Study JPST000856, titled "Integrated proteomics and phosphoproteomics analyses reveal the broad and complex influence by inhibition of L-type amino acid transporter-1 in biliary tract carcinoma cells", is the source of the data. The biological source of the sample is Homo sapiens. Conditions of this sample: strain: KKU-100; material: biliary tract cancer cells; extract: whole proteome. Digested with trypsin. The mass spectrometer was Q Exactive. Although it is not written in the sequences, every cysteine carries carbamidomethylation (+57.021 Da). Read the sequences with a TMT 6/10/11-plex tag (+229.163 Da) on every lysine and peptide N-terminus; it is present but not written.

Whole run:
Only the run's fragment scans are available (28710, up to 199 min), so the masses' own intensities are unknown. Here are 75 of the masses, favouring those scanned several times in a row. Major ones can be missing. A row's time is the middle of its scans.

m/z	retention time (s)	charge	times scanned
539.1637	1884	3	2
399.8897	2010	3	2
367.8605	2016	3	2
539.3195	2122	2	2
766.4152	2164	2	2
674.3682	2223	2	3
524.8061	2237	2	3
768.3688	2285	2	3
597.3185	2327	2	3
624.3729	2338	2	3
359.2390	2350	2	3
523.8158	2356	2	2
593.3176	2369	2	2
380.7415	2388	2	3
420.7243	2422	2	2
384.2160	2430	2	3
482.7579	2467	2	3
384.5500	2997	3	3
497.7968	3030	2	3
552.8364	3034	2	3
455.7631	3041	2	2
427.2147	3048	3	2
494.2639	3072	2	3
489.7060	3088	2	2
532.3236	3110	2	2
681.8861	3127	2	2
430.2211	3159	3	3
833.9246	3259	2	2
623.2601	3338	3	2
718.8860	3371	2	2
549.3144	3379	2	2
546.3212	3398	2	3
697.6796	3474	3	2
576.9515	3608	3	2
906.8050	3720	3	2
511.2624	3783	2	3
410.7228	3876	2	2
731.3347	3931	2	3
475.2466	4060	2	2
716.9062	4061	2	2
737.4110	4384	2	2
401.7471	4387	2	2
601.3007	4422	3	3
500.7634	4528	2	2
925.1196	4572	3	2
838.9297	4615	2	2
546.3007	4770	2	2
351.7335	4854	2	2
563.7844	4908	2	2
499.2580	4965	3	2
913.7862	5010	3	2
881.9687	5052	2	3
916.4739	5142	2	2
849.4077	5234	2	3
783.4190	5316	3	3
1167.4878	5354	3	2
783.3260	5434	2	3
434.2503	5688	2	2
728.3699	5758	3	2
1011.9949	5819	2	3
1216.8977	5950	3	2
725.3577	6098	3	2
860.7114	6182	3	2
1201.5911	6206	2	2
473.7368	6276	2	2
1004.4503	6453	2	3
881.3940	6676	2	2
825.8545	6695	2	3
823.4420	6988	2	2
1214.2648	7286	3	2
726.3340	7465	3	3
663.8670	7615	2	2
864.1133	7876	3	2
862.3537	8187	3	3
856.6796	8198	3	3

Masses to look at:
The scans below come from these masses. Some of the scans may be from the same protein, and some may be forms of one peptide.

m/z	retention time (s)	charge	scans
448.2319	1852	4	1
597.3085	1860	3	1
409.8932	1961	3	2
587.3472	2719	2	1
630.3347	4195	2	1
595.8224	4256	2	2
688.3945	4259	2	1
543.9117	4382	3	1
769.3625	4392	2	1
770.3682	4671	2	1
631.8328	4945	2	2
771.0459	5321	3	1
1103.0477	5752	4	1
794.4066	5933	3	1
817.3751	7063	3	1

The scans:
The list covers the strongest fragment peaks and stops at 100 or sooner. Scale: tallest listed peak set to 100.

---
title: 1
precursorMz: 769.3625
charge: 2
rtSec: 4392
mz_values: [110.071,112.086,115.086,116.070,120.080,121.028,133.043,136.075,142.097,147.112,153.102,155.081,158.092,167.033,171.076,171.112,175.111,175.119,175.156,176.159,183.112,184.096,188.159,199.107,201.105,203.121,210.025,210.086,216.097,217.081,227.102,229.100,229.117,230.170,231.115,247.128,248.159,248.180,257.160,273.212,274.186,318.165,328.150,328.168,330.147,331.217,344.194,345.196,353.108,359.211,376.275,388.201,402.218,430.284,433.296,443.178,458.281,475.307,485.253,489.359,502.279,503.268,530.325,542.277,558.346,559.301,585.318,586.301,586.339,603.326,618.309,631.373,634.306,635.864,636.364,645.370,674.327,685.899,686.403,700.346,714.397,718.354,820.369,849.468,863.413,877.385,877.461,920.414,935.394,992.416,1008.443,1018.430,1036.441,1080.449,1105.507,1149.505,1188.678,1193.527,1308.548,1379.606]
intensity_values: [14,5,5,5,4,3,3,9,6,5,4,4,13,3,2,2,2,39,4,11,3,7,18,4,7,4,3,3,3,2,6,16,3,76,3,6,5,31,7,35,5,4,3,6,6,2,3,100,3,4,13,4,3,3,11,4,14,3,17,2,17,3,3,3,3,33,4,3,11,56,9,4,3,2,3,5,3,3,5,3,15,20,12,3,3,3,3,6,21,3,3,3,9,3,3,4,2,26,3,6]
Peptide call: N(+0.98)LCSDDTPMVR
Reliability: 99%
Protein: Serine/threonine-protein phosphatase 2A 65 kDa regulatory subunit A alpha isoform (PPP2R1A, P30153)
Assigned peaks:
- imm R-NH3, 112.09
- imm C(cam), 133.04
- y1-NH3+, 158.09
- int. TP-CO, 171.11
- y1+, 175.12
- int. TP, 199.11
- int. PM-CO, 201.11
- int. MV-CO, 203.12
- int. DT, 217.08
- int. PM, 229.10
- tag ion, 230.17
- int. MV, 231.12
- y2-NH3+, 257.16
- y2+, 274.19
- int. PMV, 328.17
- int. TPM, 330.15
- b1+, 345.20
- y3-NH3+, 388.20
- a2+, 430.28
- b2+, 458.28
- y4-NH3+, 485.25
- y4+, 502.28
- y5-H2O+, 585.32
- y5-NH3+, 586.30
- y5+, 603.33
- b3+, 618.31
- y6-H2O+, 700.35
- y6+, 718.35
- b5+, 820.37
- y8+, 920.41
- b6+, 935.39
- a7+, 1008.44
- b7-H2O+, 1018.43
- b7+, 1036.44
- y9+, 1080.45
- y10+, 1193.53

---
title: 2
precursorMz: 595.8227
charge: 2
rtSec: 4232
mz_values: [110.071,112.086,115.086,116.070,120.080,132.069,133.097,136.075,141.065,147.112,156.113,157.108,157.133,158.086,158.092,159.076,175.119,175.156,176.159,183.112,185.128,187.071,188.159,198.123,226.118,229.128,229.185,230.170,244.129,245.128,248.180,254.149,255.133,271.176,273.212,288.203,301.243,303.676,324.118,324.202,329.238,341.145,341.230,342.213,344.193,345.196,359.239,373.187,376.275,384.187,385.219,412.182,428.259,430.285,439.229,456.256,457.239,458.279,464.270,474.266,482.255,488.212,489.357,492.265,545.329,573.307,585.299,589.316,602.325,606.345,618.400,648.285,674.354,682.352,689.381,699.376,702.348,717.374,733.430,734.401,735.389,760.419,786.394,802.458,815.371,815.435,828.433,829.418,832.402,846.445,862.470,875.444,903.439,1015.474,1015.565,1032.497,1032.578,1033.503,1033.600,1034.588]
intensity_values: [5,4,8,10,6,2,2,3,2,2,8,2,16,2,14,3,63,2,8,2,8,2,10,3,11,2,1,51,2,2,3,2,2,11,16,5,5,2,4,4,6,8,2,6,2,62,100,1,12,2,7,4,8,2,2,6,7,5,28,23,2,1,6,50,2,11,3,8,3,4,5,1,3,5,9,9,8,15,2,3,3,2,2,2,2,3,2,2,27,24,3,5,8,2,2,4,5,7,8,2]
Peptide call: DFPQN(+0.98)AIR
Reliability: 99%
Protein: Thioredoxin-related transmembrane protein 1 (TMX1, Q9H3N1)
Assigned peaks:
- imm R-NH3, 112.09
- imm F, 120.08
- y1-H2O+, 157.11
- int. AI-CO, 157.13
- y1-NH3+, 158.09
- int. N(+0.98)A-CO, 159.08
- y1+, 175.12
- int. AI, 185.13
- int. N(+0.98)A, 187.07
- int. PQ-CO, 198.12
- int. PQ, 226.12
- tag ion, 230.17
- int. FP, 245.13
- y2-NH3+, 271.18
- y2+, 288.20
- int. PQN(+0.98), 341.15
- y3-H2O+, 341.23
- y3-NH3+, 342.21
- b1+, 345.20
- y3+, 359.24
- int. FPQ, 373.19
- int. PQN(+0.98)A, 412.18
- y4-H2O+, 456.26
- y4-NH3+, 457.24
- a2+, 464.27
- y4+, 474.27
- int. FPQN(+0.98), 488.21
- b2+, 492.27
- y5-NH3+, 585.30
- b3+, 589.32
- y5+, 602.33
- y6-NH3+, 682.35
- a4+, 689.38
- y6+, 699.38
- b4+, 717.37
- b5-NH3+, 815.37
- y7-NH3+, 829.42
- b5+, 832.40
- y7+, 846.45
- a6+, 875.44
- b6+, 903.44

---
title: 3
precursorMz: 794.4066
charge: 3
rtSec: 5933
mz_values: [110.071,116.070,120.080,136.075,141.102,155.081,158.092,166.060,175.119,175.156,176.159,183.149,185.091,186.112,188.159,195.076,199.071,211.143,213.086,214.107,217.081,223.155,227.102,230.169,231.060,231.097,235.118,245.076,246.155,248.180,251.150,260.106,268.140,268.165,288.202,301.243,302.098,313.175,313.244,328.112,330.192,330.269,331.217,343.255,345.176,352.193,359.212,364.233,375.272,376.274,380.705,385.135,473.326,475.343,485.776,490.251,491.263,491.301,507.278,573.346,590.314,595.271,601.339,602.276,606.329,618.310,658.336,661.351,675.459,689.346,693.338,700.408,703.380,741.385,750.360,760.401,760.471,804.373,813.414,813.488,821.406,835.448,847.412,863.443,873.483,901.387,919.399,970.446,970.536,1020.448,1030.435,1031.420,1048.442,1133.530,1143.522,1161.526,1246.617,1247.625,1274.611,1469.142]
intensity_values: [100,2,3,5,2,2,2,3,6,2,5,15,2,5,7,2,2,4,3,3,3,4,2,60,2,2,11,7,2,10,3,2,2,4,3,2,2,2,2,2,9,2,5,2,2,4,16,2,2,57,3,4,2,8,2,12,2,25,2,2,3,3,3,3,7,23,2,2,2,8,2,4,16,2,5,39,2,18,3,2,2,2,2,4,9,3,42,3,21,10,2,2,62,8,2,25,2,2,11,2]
Peptide call: EMQADDELLHPLGPDDK
Reliability: 99%
Protein: Serine/threonine-protein kinase RIO2 (RIOK2, Q9BVS4)
Assigned peaks:
- imm H, 110.07
- int. GP, 155.08
- int. PL-CO, 183.15
- int. PD-CO, 185.09
- int. PL, 211.14
- int. PD, 213.09
- int. DE-CO, 217.08
- int. LH-CO, 223.16
- tag ion, 230.17
- int. DD, 231.06
- int. HP, 235.12
- int. DE, 245.08
- y2++, 246.16
- int. LH, 251.15
- int. MQ, 260.11
- int. PLG, 268.17
- int. ADD, 302.10
- int. PDD, 328.11
- a1+, 331.22
- y4++, 352.19
- b1+, 359.21
- int. LLH, 364.23
- y1+, 376.27
- y5++, 380.71
- int. GPDD, 385.14
- y7++, 485.78
- b2+, 490.25
- y2+, 491.30
- a3+, 590.31
- int. PLGPDD, 595.27
- y3+, 606.33
- b3+, 618.31
- a4+, 661.35
- b4+, 689.35
- y4+, 703.38
- y5+, 760.40
- b5+, 804.37
- y6+, 873.48
- b6-H2O+, 901.39
- b6+, 919.40
- y7+, 970.54
- a7+, 1020.45
- b7-H2O+, 1030.44
- b7-NH3+, 1031.42
- b7+, 1048.44
- a8+, 1133.53
- b8-H2O+, 1143.52
- b8+, 1161.53
- a9+, 1246.62
- a9+ isotope, 1247.63
- b9+, 1274.61

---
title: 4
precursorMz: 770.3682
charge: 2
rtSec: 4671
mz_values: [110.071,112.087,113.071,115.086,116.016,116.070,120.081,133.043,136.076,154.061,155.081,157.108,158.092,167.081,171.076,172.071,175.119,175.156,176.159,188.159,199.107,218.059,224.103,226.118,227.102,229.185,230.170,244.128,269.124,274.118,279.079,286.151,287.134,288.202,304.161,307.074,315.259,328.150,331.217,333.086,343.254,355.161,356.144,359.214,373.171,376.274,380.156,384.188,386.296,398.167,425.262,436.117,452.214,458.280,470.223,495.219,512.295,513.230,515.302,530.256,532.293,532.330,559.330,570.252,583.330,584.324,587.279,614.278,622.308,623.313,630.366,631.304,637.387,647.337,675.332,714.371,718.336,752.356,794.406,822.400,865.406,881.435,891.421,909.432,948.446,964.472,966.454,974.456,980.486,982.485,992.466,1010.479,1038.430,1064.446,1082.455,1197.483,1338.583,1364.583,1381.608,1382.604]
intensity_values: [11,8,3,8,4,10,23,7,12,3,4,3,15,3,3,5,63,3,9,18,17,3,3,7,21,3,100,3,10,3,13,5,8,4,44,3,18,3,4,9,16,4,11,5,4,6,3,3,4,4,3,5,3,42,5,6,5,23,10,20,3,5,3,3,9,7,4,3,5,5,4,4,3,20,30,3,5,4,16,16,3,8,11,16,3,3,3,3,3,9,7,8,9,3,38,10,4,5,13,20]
Peptide call: LDGCFSTPEER
Reliability: 99%
Protein: Alpha-N-acetylgalactosaminidase (NAGA, P17050)
Assigned peaks:
- imm R-NH3, 112.09
- imm F, 120.08
- imm C(cam), 133.04
- y1-H2O+, 157.11
- y1-NH3+, 158.09
- y1+, 175.12
- int. TP, 199.11
- int. GC, 218.06
- int. PE, 227.10
- tag ion, 230.17
- y2-H2O+, 286.15
- y2-NH3+, 287.13
- y2+, 304.16
- a1+, 315.26
- int. TPE, 328.15
- int. DGC, 333.09
- b1+, 343.25
- int. PEE, 356.14
- b2+, 458.28
- b3+, 515.30
- y4+, 530.26
- y5-NH3+, 614.28
- y5+, 631.30
- a4+, 647.34
- b4+, 675.33
- y6+, 718.34
- a5+, 794.41
- b5+, 822.40
- y7+, 865.41
- a6+, 881.44
- b6-H2O+, 891.42
- b6+, 909.43
- a7+, 982.49
- b7-H2O+, 992.47
- b7+, 1010.48
- y9-H2O+, 1064.45
- y9+, 1082.46
- y10+, 1197.48

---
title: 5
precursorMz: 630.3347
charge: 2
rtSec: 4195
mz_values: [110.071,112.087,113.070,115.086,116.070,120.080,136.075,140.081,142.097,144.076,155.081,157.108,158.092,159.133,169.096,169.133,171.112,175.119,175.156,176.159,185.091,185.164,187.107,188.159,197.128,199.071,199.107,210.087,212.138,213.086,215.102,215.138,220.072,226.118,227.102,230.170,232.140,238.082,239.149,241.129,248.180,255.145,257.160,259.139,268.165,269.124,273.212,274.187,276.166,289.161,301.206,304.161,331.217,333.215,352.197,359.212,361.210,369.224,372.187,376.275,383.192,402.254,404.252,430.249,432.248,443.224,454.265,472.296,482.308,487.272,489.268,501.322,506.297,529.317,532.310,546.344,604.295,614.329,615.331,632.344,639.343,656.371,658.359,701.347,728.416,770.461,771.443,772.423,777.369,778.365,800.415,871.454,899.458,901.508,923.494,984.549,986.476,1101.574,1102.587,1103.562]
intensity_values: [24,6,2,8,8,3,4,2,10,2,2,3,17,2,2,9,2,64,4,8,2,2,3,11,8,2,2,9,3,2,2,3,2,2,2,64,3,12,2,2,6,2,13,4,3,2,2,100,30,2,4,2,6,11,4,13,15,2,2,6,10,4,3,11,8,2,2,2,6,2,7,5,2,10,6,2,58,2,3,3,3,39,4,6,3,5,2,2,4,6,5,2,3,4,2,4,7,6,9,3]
Peptide call: MAGDPVAN(+0.98)VR
Reliability: 99%
Protein: Serine/threonine-protein phosphatase 2A 65 kDa regulatory subunit A alpha isoform (PPP2R1A, P30153)
Assigned peaks:
- imm R-NH3, 112.09
- y1-H2O+, 157.11
- y1-NH3+, 158.09
- int. PV-CO, 169.13
- int. VA, 171.11
- y1+, 175.12
- int. DP-CO, 185.09
- int. N(+0.98)V-CO, 187.11
- int. PV, 197.13
- int. DP, 213.09
- int. N(+0.98)V, 215.10
- tag ion, 230.17
- y2-NH3+, 257.16
- int. PVA, 268.17
- y2+, 274.19
- a1+, 333.22
- b1+, 361.21
- y3-NH3+, 372.19
- int. DPVA, 383.19
- a2+, 404.25
- b2+, 432.25
- y4-NH3+, 443.22
- b3+, 489.27
- b4+, 604.30
- y6-NH3+, 639.34
- y6+, 656.37
- b5+, 701.35
- a6+, 772.42
- b6+, 800.42
- b7+, 871.45
- y9+, 899.46
- b8+, 986.48

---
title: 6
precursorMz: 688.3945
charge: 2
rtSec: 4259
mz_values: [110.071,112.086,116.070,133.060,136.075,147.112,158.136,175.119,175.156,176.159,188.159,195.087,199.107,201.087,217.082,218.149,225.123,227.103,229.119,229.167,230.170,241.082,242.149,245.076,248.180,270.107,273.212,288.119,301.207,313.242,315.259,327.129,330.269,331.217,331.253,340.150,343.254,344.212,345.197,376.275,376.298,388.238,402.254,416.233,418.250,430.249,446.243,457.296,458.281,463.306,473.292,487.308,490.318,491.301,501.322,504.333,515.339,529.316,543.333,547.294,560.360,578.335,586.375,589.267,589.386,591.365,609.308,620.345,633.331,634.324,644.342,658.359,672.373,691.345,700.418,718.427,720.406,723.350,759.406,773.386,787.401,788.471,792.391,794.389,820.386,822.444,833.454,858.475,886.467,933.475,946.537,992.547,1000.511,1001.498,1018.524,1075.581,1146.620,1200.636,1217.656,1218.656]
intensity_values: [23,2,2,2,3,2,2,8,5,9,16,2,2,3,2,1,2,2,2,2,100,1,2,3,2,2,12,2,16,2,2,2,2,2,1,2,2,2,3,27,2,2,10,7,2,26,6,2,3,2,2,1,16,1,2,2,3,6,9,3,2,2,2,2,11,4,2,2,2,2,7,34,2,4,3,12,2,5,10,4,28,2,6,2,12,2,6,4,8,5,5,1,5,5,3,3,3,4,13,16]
Peptide call: AELDEVNK
Reliability: 99%
Protein: Lamin-B2 (LMNB2, Q03252)
Assigned peaks:
- tag ion, 230.17
- a1+, 273.21
- b1+, 301.21
- y1+, 376.28
- a2+, 402.25
- b2+, 430.25
- y2-NH3+, 473.29
- y2+, 490.32
- a3+, 515.34
- b3+, 543.33
- y3+, 589.39
- b4+, 658.36
- y4-H2O+, 700.42
- y4+, 718.43
- a5+, 759.41
- b5+, 787.40
- y5+, 833.45
- a6+, 858.48
- b6+, 886.47
- y6+, 946.54
- b7+, 1000.51
- y7+, 1075.58

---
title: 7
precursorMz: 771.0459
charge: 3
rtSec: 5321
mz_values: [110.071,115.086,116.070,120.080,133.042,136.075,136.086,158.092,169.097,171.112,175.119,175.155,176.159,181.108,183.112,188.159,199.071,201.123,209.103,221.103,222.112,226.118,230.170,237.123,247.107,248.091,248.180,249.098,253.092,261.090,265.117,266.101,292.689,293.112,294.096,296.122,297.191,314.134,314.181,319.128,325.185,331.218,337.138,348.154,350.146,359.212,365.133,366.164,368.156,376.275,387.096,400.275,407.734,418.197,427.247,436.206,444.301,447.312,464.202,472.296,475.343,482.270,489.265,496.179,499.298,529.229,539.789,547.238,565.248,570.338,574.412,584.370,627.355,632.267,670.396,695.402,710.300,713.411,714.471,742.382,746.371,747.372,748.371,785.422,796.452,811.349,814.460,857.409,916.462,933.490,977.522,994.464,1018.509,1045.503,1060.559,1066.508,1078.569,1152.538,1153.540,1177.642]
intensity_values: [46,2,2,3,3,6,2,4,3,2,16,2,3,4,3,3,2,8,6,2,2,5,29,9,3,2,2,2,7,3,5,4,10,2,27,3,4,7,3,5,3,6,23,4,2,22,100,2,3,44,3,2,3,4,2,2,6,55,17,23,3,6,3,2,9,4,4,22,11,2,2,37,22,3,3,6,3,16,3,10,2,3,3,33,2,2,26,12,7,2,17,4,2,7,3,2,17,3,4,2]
Peptide call: no peptide assigned

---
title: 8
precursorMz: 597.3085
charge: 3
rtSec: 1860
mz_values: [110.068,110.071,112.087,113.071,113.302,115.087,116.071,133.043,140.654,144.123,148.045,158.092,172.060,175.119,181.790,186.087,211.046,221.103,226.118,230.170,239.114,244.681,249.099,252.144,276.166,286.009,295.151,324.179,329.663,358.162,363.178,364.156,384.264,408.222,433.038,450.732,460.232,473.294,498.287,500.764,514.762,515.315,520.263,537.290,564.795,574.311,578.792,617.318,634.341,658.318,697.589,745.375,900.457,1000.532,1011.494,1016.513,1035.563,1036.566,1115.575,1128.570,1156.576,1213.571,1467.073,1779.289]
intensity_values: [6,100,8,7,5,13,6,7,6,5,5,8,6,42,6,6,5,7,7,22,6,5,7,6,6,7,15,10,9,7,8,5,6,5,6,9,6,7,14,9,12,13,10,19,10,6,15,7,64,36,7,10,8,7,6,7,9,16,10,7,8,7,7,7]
Peptide call: ERCPAGQQPPQHR
Reliability: 99%
Protein: Neurabin-2 (PPP1R9B, Q96SB3)
Assigned peaks:
- imm H, 110.07
- imm R-NH3, 112.09
- imm C(cam), 133.04
- y1-NH3+, 158.09
- y1+, 175.12
- int. GQ, 186.09
- int. QP, 226.12
- tag ion, 230.17
- y2-NH3+, 295.15
- b3-NH3++, 329.66
- int. PQH, 363.18
- b6++, 450.73
- int. PPQH, 460.23
- b2-NH3+, 498.29
- b7++, 514.76
- b2+, 515.32
- y4-NH3+, 520.26
- y4+, 537.29
- b8++, 578.79
- y5-NH3+, 617.32
- y5+, 634.34
- b3-NH3+, 658.32
- y6-NH3+, 745.38
- b6+, 900.46
- b7-NH3+, 1011.49
- y10+, 1115.58
- b8+, 1156.58

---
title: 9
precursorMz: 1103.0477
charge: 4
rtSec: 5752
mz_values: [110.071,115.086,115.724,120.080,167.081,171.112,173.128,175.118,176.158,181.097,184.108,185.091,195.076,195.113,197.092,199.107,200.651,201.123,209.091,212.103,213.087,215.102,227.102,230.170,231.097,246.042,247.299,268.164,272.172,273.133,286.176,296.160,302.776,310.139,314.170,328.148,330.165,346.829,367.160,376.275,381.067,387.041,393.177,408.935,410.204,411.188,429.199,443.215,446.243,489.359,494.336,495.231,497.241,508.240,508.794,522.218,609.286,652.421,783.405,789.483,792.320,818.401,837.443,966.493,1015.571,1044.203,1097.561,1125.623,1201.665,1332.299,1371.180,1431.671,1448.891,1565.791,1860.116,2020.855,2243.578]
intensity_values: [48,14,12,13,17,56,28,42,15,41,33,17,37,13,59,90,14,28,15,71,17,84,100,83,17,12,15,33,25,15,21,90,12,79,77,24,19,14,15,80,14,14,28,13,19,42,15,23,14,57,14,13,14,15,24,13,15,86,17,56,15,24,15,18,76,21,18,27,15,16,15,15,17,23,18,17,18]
Peptide call: unassigned

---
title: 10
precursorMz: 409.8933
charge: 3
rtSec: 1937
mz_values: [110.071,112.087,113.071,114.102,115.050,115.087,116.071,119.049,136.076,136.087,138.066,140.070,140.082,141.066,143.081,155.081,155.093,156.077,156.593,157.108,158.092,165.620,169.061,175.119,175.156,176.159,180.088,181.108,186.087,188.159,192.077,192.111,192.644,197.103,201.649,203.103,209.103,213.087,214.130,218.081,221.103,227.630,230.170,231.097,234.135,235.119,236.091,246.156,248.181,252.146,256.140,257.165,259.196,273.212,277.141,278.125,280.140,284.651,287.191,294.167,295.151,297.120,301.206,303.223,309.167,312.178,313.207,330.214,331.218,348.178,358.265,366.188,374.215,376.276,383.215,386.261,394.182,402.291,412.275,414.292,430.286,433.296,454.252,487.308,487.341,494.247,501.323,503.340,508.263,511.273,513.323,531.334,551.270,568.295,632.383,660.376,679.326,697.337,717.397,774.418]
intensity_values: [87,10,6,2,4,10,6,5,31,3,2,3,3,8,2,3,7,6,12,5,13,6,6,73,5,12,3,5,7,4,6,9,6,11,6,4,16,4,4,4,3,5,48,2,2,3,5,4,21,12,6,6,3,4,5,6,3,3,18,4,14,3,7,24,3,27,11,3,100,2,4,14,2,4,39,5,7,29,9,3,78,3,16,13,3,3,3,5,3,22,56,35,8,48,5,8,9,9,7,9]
Peptide call: TVTEGGAAHR
Reliability: 99%
Protein: Neurabin-2 (PPP1R9B, Q96SB3)
Assigned peaks:
- imm H, 110.07
- imm R-NH3, 112.09
- int. GG, 115.05
- int. AA-CO, 115.09
- int. AA, 143.08
- y2++, 156.59
- y1-H2O+, 157.11
- y1-NH3+, 158.09
- y1+, 175.12
- int. AH-CO, 181.11
- int. GGA, 186.09
- y3++, 192.11
- int. TE-CO, 203.10
- int. AH, 209.10
- int. TE-H2O, 213.09
- y4++, 227.63
- tag ion, 230.17
- int. TE, 231.10
- y5++, 256.14
- int. AAH, 280.14
- y6++, 284.65
- y2-H2O+, 294.17
- y2-NH3+, 295.15
- a1+, 303.22
- y2+, 312.18
- b1+, 331.22
- y3-NH3+, 366.19
- y3+, 383.22
- a2+, 402.29
- b2-H2O+, 412.28
- b2+, 430.29
- y4+, 454.25
- y5-NH3+, 494.25
- a3+, 503.34
- y5+, 511.27
- b3-H2O+, 513.32
- b3+, 531.33
- y6-NH3+, 551.27
- y6+, 568.30
- a4+, 632.38
- b4+, 660.38
- y7-H2O+, 679.33
- y7+, 697.34
- b5+, 717.40
- b6+, 774.42

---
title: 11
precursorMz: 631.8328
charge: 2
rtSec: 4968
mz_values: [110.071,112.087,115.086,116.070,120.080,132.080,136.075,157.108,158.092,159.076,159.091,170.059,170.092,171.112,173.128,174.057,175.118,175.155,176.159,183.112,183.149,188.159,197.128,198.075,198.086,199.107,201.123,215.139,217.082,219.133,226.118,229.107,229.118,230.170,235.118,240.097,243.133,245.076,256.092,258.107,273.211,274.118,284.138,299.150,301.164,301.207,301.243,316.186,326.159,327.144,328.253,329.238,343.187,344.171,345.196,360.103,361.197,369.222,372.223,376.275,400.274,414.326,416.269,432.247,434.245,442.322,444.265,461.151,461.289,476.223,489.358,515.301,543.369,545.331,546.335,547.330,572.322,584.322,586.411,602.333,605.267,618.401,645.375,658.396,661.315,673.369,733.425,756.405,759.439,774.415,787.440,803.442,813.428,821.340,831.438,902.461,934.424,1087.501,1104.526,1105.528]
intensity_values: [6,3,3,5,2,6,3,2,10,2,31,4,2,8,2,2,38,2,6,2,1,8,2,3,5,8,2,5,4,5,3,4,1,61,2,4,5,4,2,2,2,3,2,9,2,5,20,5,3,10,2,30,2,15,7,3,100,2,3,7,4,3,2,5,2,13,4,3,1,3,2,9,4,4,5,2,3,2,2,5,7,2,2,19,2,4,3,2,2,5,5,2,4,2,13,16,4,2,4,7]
Peptide call: VITDEN(+0.98)WR
Reliability: 99%
Protein: Thioredoxin-related transmembrane protein 1 (TMX1, Q9H3N1)
Assigned peaks:
- imm R-NH3, 112.09
- y1-H2O+, 157.11
- y1-NH3+, 158.09
- imm W, 159.09
- y1+, 175.12
- int. IT-H2O, 197.13
- int. IT, 215.14
- int. TD, 217.08
- tag ion, 230.17
- int. DE, 245.08
- a1+, 301.24
- b1+, 329.24
- y2-H2O+, 343.19
- y2-NH3+, 344.17
- int. DEN(+0.98), 360.10
- y2+, 361.20
- a2+, 414.33
- b2+, 442.32
- int. TDEN(+0.98), 461.15
- y3+, 476.22
- b3+, 543.37
- y4+, 605.27
- b4+, 658.40
- a5+, 759.44
- b5+, 787.44
- y6+, 821.34
- b6+, 902.46
- y7+, 934.42

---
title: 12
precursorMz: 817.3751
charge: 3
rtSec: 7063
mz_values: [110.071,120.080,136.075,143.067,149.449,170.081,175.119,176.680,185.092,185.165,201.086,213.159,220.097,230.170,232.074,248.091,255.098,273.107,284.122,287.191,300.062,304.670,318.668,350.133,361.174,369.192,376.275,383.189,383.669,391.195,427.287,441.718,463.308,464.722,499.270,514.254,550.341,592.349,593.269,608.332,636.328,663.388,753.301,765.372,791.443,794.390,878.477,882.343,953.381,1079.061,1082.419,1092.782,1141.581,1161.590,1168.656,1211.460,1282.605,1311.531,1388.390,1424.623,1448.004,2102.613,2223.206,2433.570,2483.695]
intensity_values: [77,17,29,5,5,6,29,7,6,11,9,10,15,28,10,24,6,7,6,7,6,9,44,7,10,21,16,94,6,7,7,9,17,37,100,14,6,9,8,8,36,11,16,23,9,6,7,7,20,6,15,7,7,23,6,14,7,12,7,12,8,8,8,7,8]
Peptide call: GPDHEYVLVEEAECAMSER
Reliability: 99%
Protein: tRNA-splicing endonuclease subunit Sen2 (TSEN2, Q8NCE0)
Assigned peaks:
- imm H, 110.07
- imm Y, 136.08
- y1+, 175.12
- int. VL-CO, 185.17
- int. EA, 201.09
- int. VL, 213.16
- tag ion, 230.17
- int. CA, 232.07
- b1+, 287.19
- b4++, 318.67
- b5++, 383.19
- y3+, 391.20
- b6++, 464.72
- b3+, 499.27
- b7++, 514.25
- y5+, 593.27
- a4+, 608.33
- b4+, 636.33
- y6+, 753.30
- b5+, 765.37
- y7+, 882.34
- y8+, 953.38
- y9+, 1082.42
- y10+, 1211.46

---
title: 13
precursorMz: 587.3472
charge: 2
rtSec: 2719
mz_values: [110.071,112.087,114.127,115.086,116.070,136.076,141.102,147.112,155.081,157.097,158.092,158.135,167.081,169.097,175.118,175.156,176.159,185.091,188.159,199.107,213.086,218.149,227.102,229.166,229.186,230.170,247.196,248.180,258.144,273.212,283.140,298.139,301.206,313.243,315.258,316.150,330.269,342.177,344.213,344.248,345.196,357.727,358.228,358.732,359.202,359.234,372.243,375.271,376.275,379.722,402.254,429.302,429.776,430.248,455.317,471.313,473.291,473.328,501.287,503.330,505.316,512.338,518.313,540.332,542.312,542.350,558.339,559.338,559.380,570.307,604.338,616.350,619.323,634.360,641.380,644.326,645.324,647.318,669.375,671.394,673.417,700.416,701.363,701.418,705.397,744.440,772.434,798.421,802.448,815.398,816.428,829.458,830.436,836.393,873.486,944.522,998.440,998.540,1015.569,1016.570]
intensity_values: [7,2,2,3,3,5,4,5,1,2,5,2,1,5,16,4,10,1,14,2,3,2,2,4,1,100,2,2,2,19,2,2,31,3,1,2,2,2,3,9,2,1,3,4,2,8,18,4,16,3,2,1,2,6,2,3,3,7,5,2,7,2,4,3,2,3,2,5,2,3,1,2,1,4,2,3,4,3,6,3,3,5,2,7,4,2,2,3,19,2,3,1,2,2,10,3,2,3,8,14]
Peptide call: AQ(+0.98)AAPEK
Reliability: 95%
Protein: Neurabin-2 (PPP1R9B, Q96SB3)
Assigned peaks:
- tag ion, 230.17
- a1+, 273.21
- int. APE, 298.14
- b1+, 301.21
- y1+, 376.28
- a2+, 402.25
- b2+, 430.25
- a3+, 473.29
- b3+, 501.29
- y2+, 505.32
- a5+, 641.38
- b5+, 669.38
- y5+, 744.44
- b6+, 798.42
- y6+, 873.49

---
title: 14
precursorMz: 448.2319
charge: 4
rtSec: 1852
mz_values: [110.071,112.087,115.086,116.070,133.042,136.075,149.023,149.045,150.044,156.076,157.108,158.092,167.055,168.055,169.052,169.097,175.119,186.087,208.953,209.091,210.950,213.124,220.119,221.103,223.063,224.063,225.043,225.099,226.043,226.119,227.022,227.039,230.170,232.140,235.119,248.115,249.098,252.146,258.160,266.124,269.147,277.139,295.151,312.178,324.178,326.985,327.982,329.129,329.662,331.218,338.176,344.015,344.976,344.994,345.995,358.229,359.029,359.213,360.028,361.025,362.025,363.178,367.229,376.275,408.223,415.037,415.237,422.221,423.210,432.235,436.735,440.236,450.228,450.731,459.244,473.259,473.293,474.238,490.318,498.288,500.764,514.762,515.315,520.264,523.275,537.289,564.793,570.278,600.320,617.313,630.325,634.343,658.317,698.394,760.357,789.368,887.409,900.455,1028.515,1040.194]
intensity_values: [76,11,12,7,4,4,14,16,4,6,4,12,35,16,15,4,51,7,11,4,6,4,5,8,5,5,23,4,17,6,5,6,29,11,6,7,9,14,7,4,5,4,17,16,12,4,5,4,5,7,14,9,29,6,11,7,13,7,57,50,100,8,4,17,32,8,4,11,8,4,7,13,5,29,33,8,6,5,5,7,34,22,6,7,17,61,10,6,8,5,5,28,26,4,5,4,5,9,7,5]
Same neutral mass as scan 8, in a different charge state and at about the same time. Shared peaks include that scan's b2+, b6+, b6++, b7++, y1+, y4+ and y5+.
Peptide call: ERCPAGQQPPQHR
Reliability: 99%
Protein: Neurabin-2 (PPP1R9B, Q96SB3)
Assigned peaks:
- imm H, 110.07
- imm R-NH3, 112.09
- imm C(cam), 133.04
- y1-H2O+, 157.11
- y1-NH3+, 158.09
- y1+, 175.12
- int. PAG, 226.12
- tag ion, 230.17
- b2++, 258.16
- y4++, 269.15
- y2-NH3+, 295.15
- y2+, 312.18
- int. CPA, 329.13
- b3-NH3++, 329.66
- a1+, 331.22
- b3++, 338.18
- b1+, 359.21
- int. PQH, 363.18
- b5++, 422.22
- y3-NH3+, 423.21
- y3+, 440.24
- b6++, 450.73
- b2-NH3+, 498.29
- b7++, 514.76
- b2+, 515.32
- y4-NH3+, 520.26
- y4+, 537.29
- b8-NH3++, 570.28
- y5-NH3+, 617.31
- y5+, 634.34
- b3-NH3+, 658.32
- b6+, 900.46
- b7+, 1028.52

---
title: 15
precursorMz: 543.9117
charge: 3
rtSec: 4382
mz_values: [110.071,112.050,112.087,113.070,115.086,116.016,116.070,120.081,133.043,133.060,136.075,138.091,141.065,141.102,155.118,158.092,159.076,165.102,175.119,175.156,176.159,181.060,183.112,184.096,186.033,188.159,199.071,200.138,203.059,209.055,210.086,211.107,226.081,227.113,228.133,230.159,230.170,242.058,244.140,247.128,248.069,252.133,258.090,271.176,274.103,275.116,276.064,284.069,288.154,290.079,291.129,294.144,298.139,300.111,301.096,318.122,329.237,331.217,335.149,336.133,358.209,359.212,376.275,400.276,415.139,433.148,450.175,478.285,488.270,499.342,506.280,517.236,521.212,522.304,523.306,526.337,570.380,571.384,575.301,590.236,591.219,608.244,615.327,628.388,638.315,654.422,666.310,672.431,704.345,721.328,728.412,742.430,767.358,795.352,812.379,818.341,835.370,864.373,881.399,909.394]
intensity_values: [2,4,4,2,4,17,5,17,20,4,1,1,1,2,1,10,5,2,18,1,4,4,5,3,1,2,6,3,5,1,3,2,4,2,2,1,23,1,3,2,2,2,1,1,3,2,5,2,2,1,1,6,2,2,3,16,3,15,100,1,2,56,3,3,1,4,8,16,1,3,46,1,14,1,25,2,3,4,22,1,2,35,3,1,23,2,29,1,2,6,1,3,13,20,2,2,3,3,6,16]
Peptide call: EFCENLSADCR
Reliability: 99%
Protein: Serine/threonine-protein phosphatase 2A 65 kDa regulatory subunit A alpha isoform (PPP2R1A, P30153)
Assigned peaks:
- imm R-NH3, 112.09
- imm F, 120.08
- imm C(cam), 133.04
- int. SA-H2O, 141.07
- y1-NH3+, 158.09
- int. SA, 159.08
- y1+, 175.12
- int. NL-CO, 200.14
- int. NL, 228.13
- tag ion, 230.17
- int. DC-CO, 248.07
- int. SAD, 274.10
- int. DC, 276.06
- int. CE, 290.08
- y2-NH3+, 318.12
- a1+, 331.22
- y2+, 335.15
- b1+, 359.21
- y3-NH3+, 433.15
- y3+, 450.18
- a2+, 478.29
- b2-H2O+, 488.27
- b2+, 506.28
- y4+, 521.21
- y5-H2O+, 590.24
- y5-NH3+, 591.22
- y5+, 608.24
- a3+, 638.32
- b3+, 666.31
- y6+, 721.33
- a4+, 767.36
- b4+, 795.35
- y7-NH3+, 818.34
- y7+, 835.37
- a5+, 881.40
- b5+, 909.39

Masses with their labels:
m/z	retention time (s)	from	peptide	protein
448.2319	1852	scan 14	ERCPAGQQPPQHR	PPP1R9B
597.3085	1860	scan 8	ERCPAGQQPPQHR	PPP1R9B
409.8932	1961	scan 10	TVTEGGAAHR	PPP1R9B
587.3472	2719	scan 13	AQ(+0.98)AAPEK	PPP1R9B
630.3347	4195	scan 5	MAGDPVAN(+0.98)VR	PPP2R1A
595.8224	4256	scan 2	DFPQN(+0.98)AIR	TMX1
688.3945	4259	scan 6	AELDEVNK	LMNB2
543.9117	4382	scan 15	EFCENLSADCR	PPP2R1A
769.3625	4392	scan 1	N(+0.98)LCSDDTPMVR	PPP2R1A
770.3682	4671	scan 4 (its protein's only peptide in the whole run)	LDGCFSTPEER	NAGA (rests on one peptide)
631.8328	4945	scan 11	VITDEN(+0.98)WR	TMX1
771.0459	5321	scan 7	not assigned	-
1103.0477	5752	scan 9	not assigned	-
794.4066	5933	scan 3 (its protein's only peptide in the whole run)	EMQADDELLHPLGPDDK	RIOK2 (rests on one peptide)
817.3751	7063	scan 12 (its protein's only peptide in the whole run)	GPDHEYVLVEEAECAMSER	TSEN2 (rests on one peptide)

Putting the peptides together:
- Scans 1, 5 and 15: 3 peptides of Serine/threonine-protein phosphatase 2A 65 kDa regulatory subunit A alpha isoform (PPP2R1A, P30153). These scans cover residues 172-182, 308-318 and 528-537 of its 589 residues.
- Scans 2 and 11: 2 peptides of Thioredoxin-related transmembrane protein 1 (TMX1, Q9H3N1). These scans cover residues 33-40 and 260-267 of its 280 residues.
- Scans 8, 10, 13 and 14: 3 peptides of Neurabin-2 (PPP1R9B, Q96SB3). These scans cover residues 270-282, 348-354 and 530-539 of its 817 residues.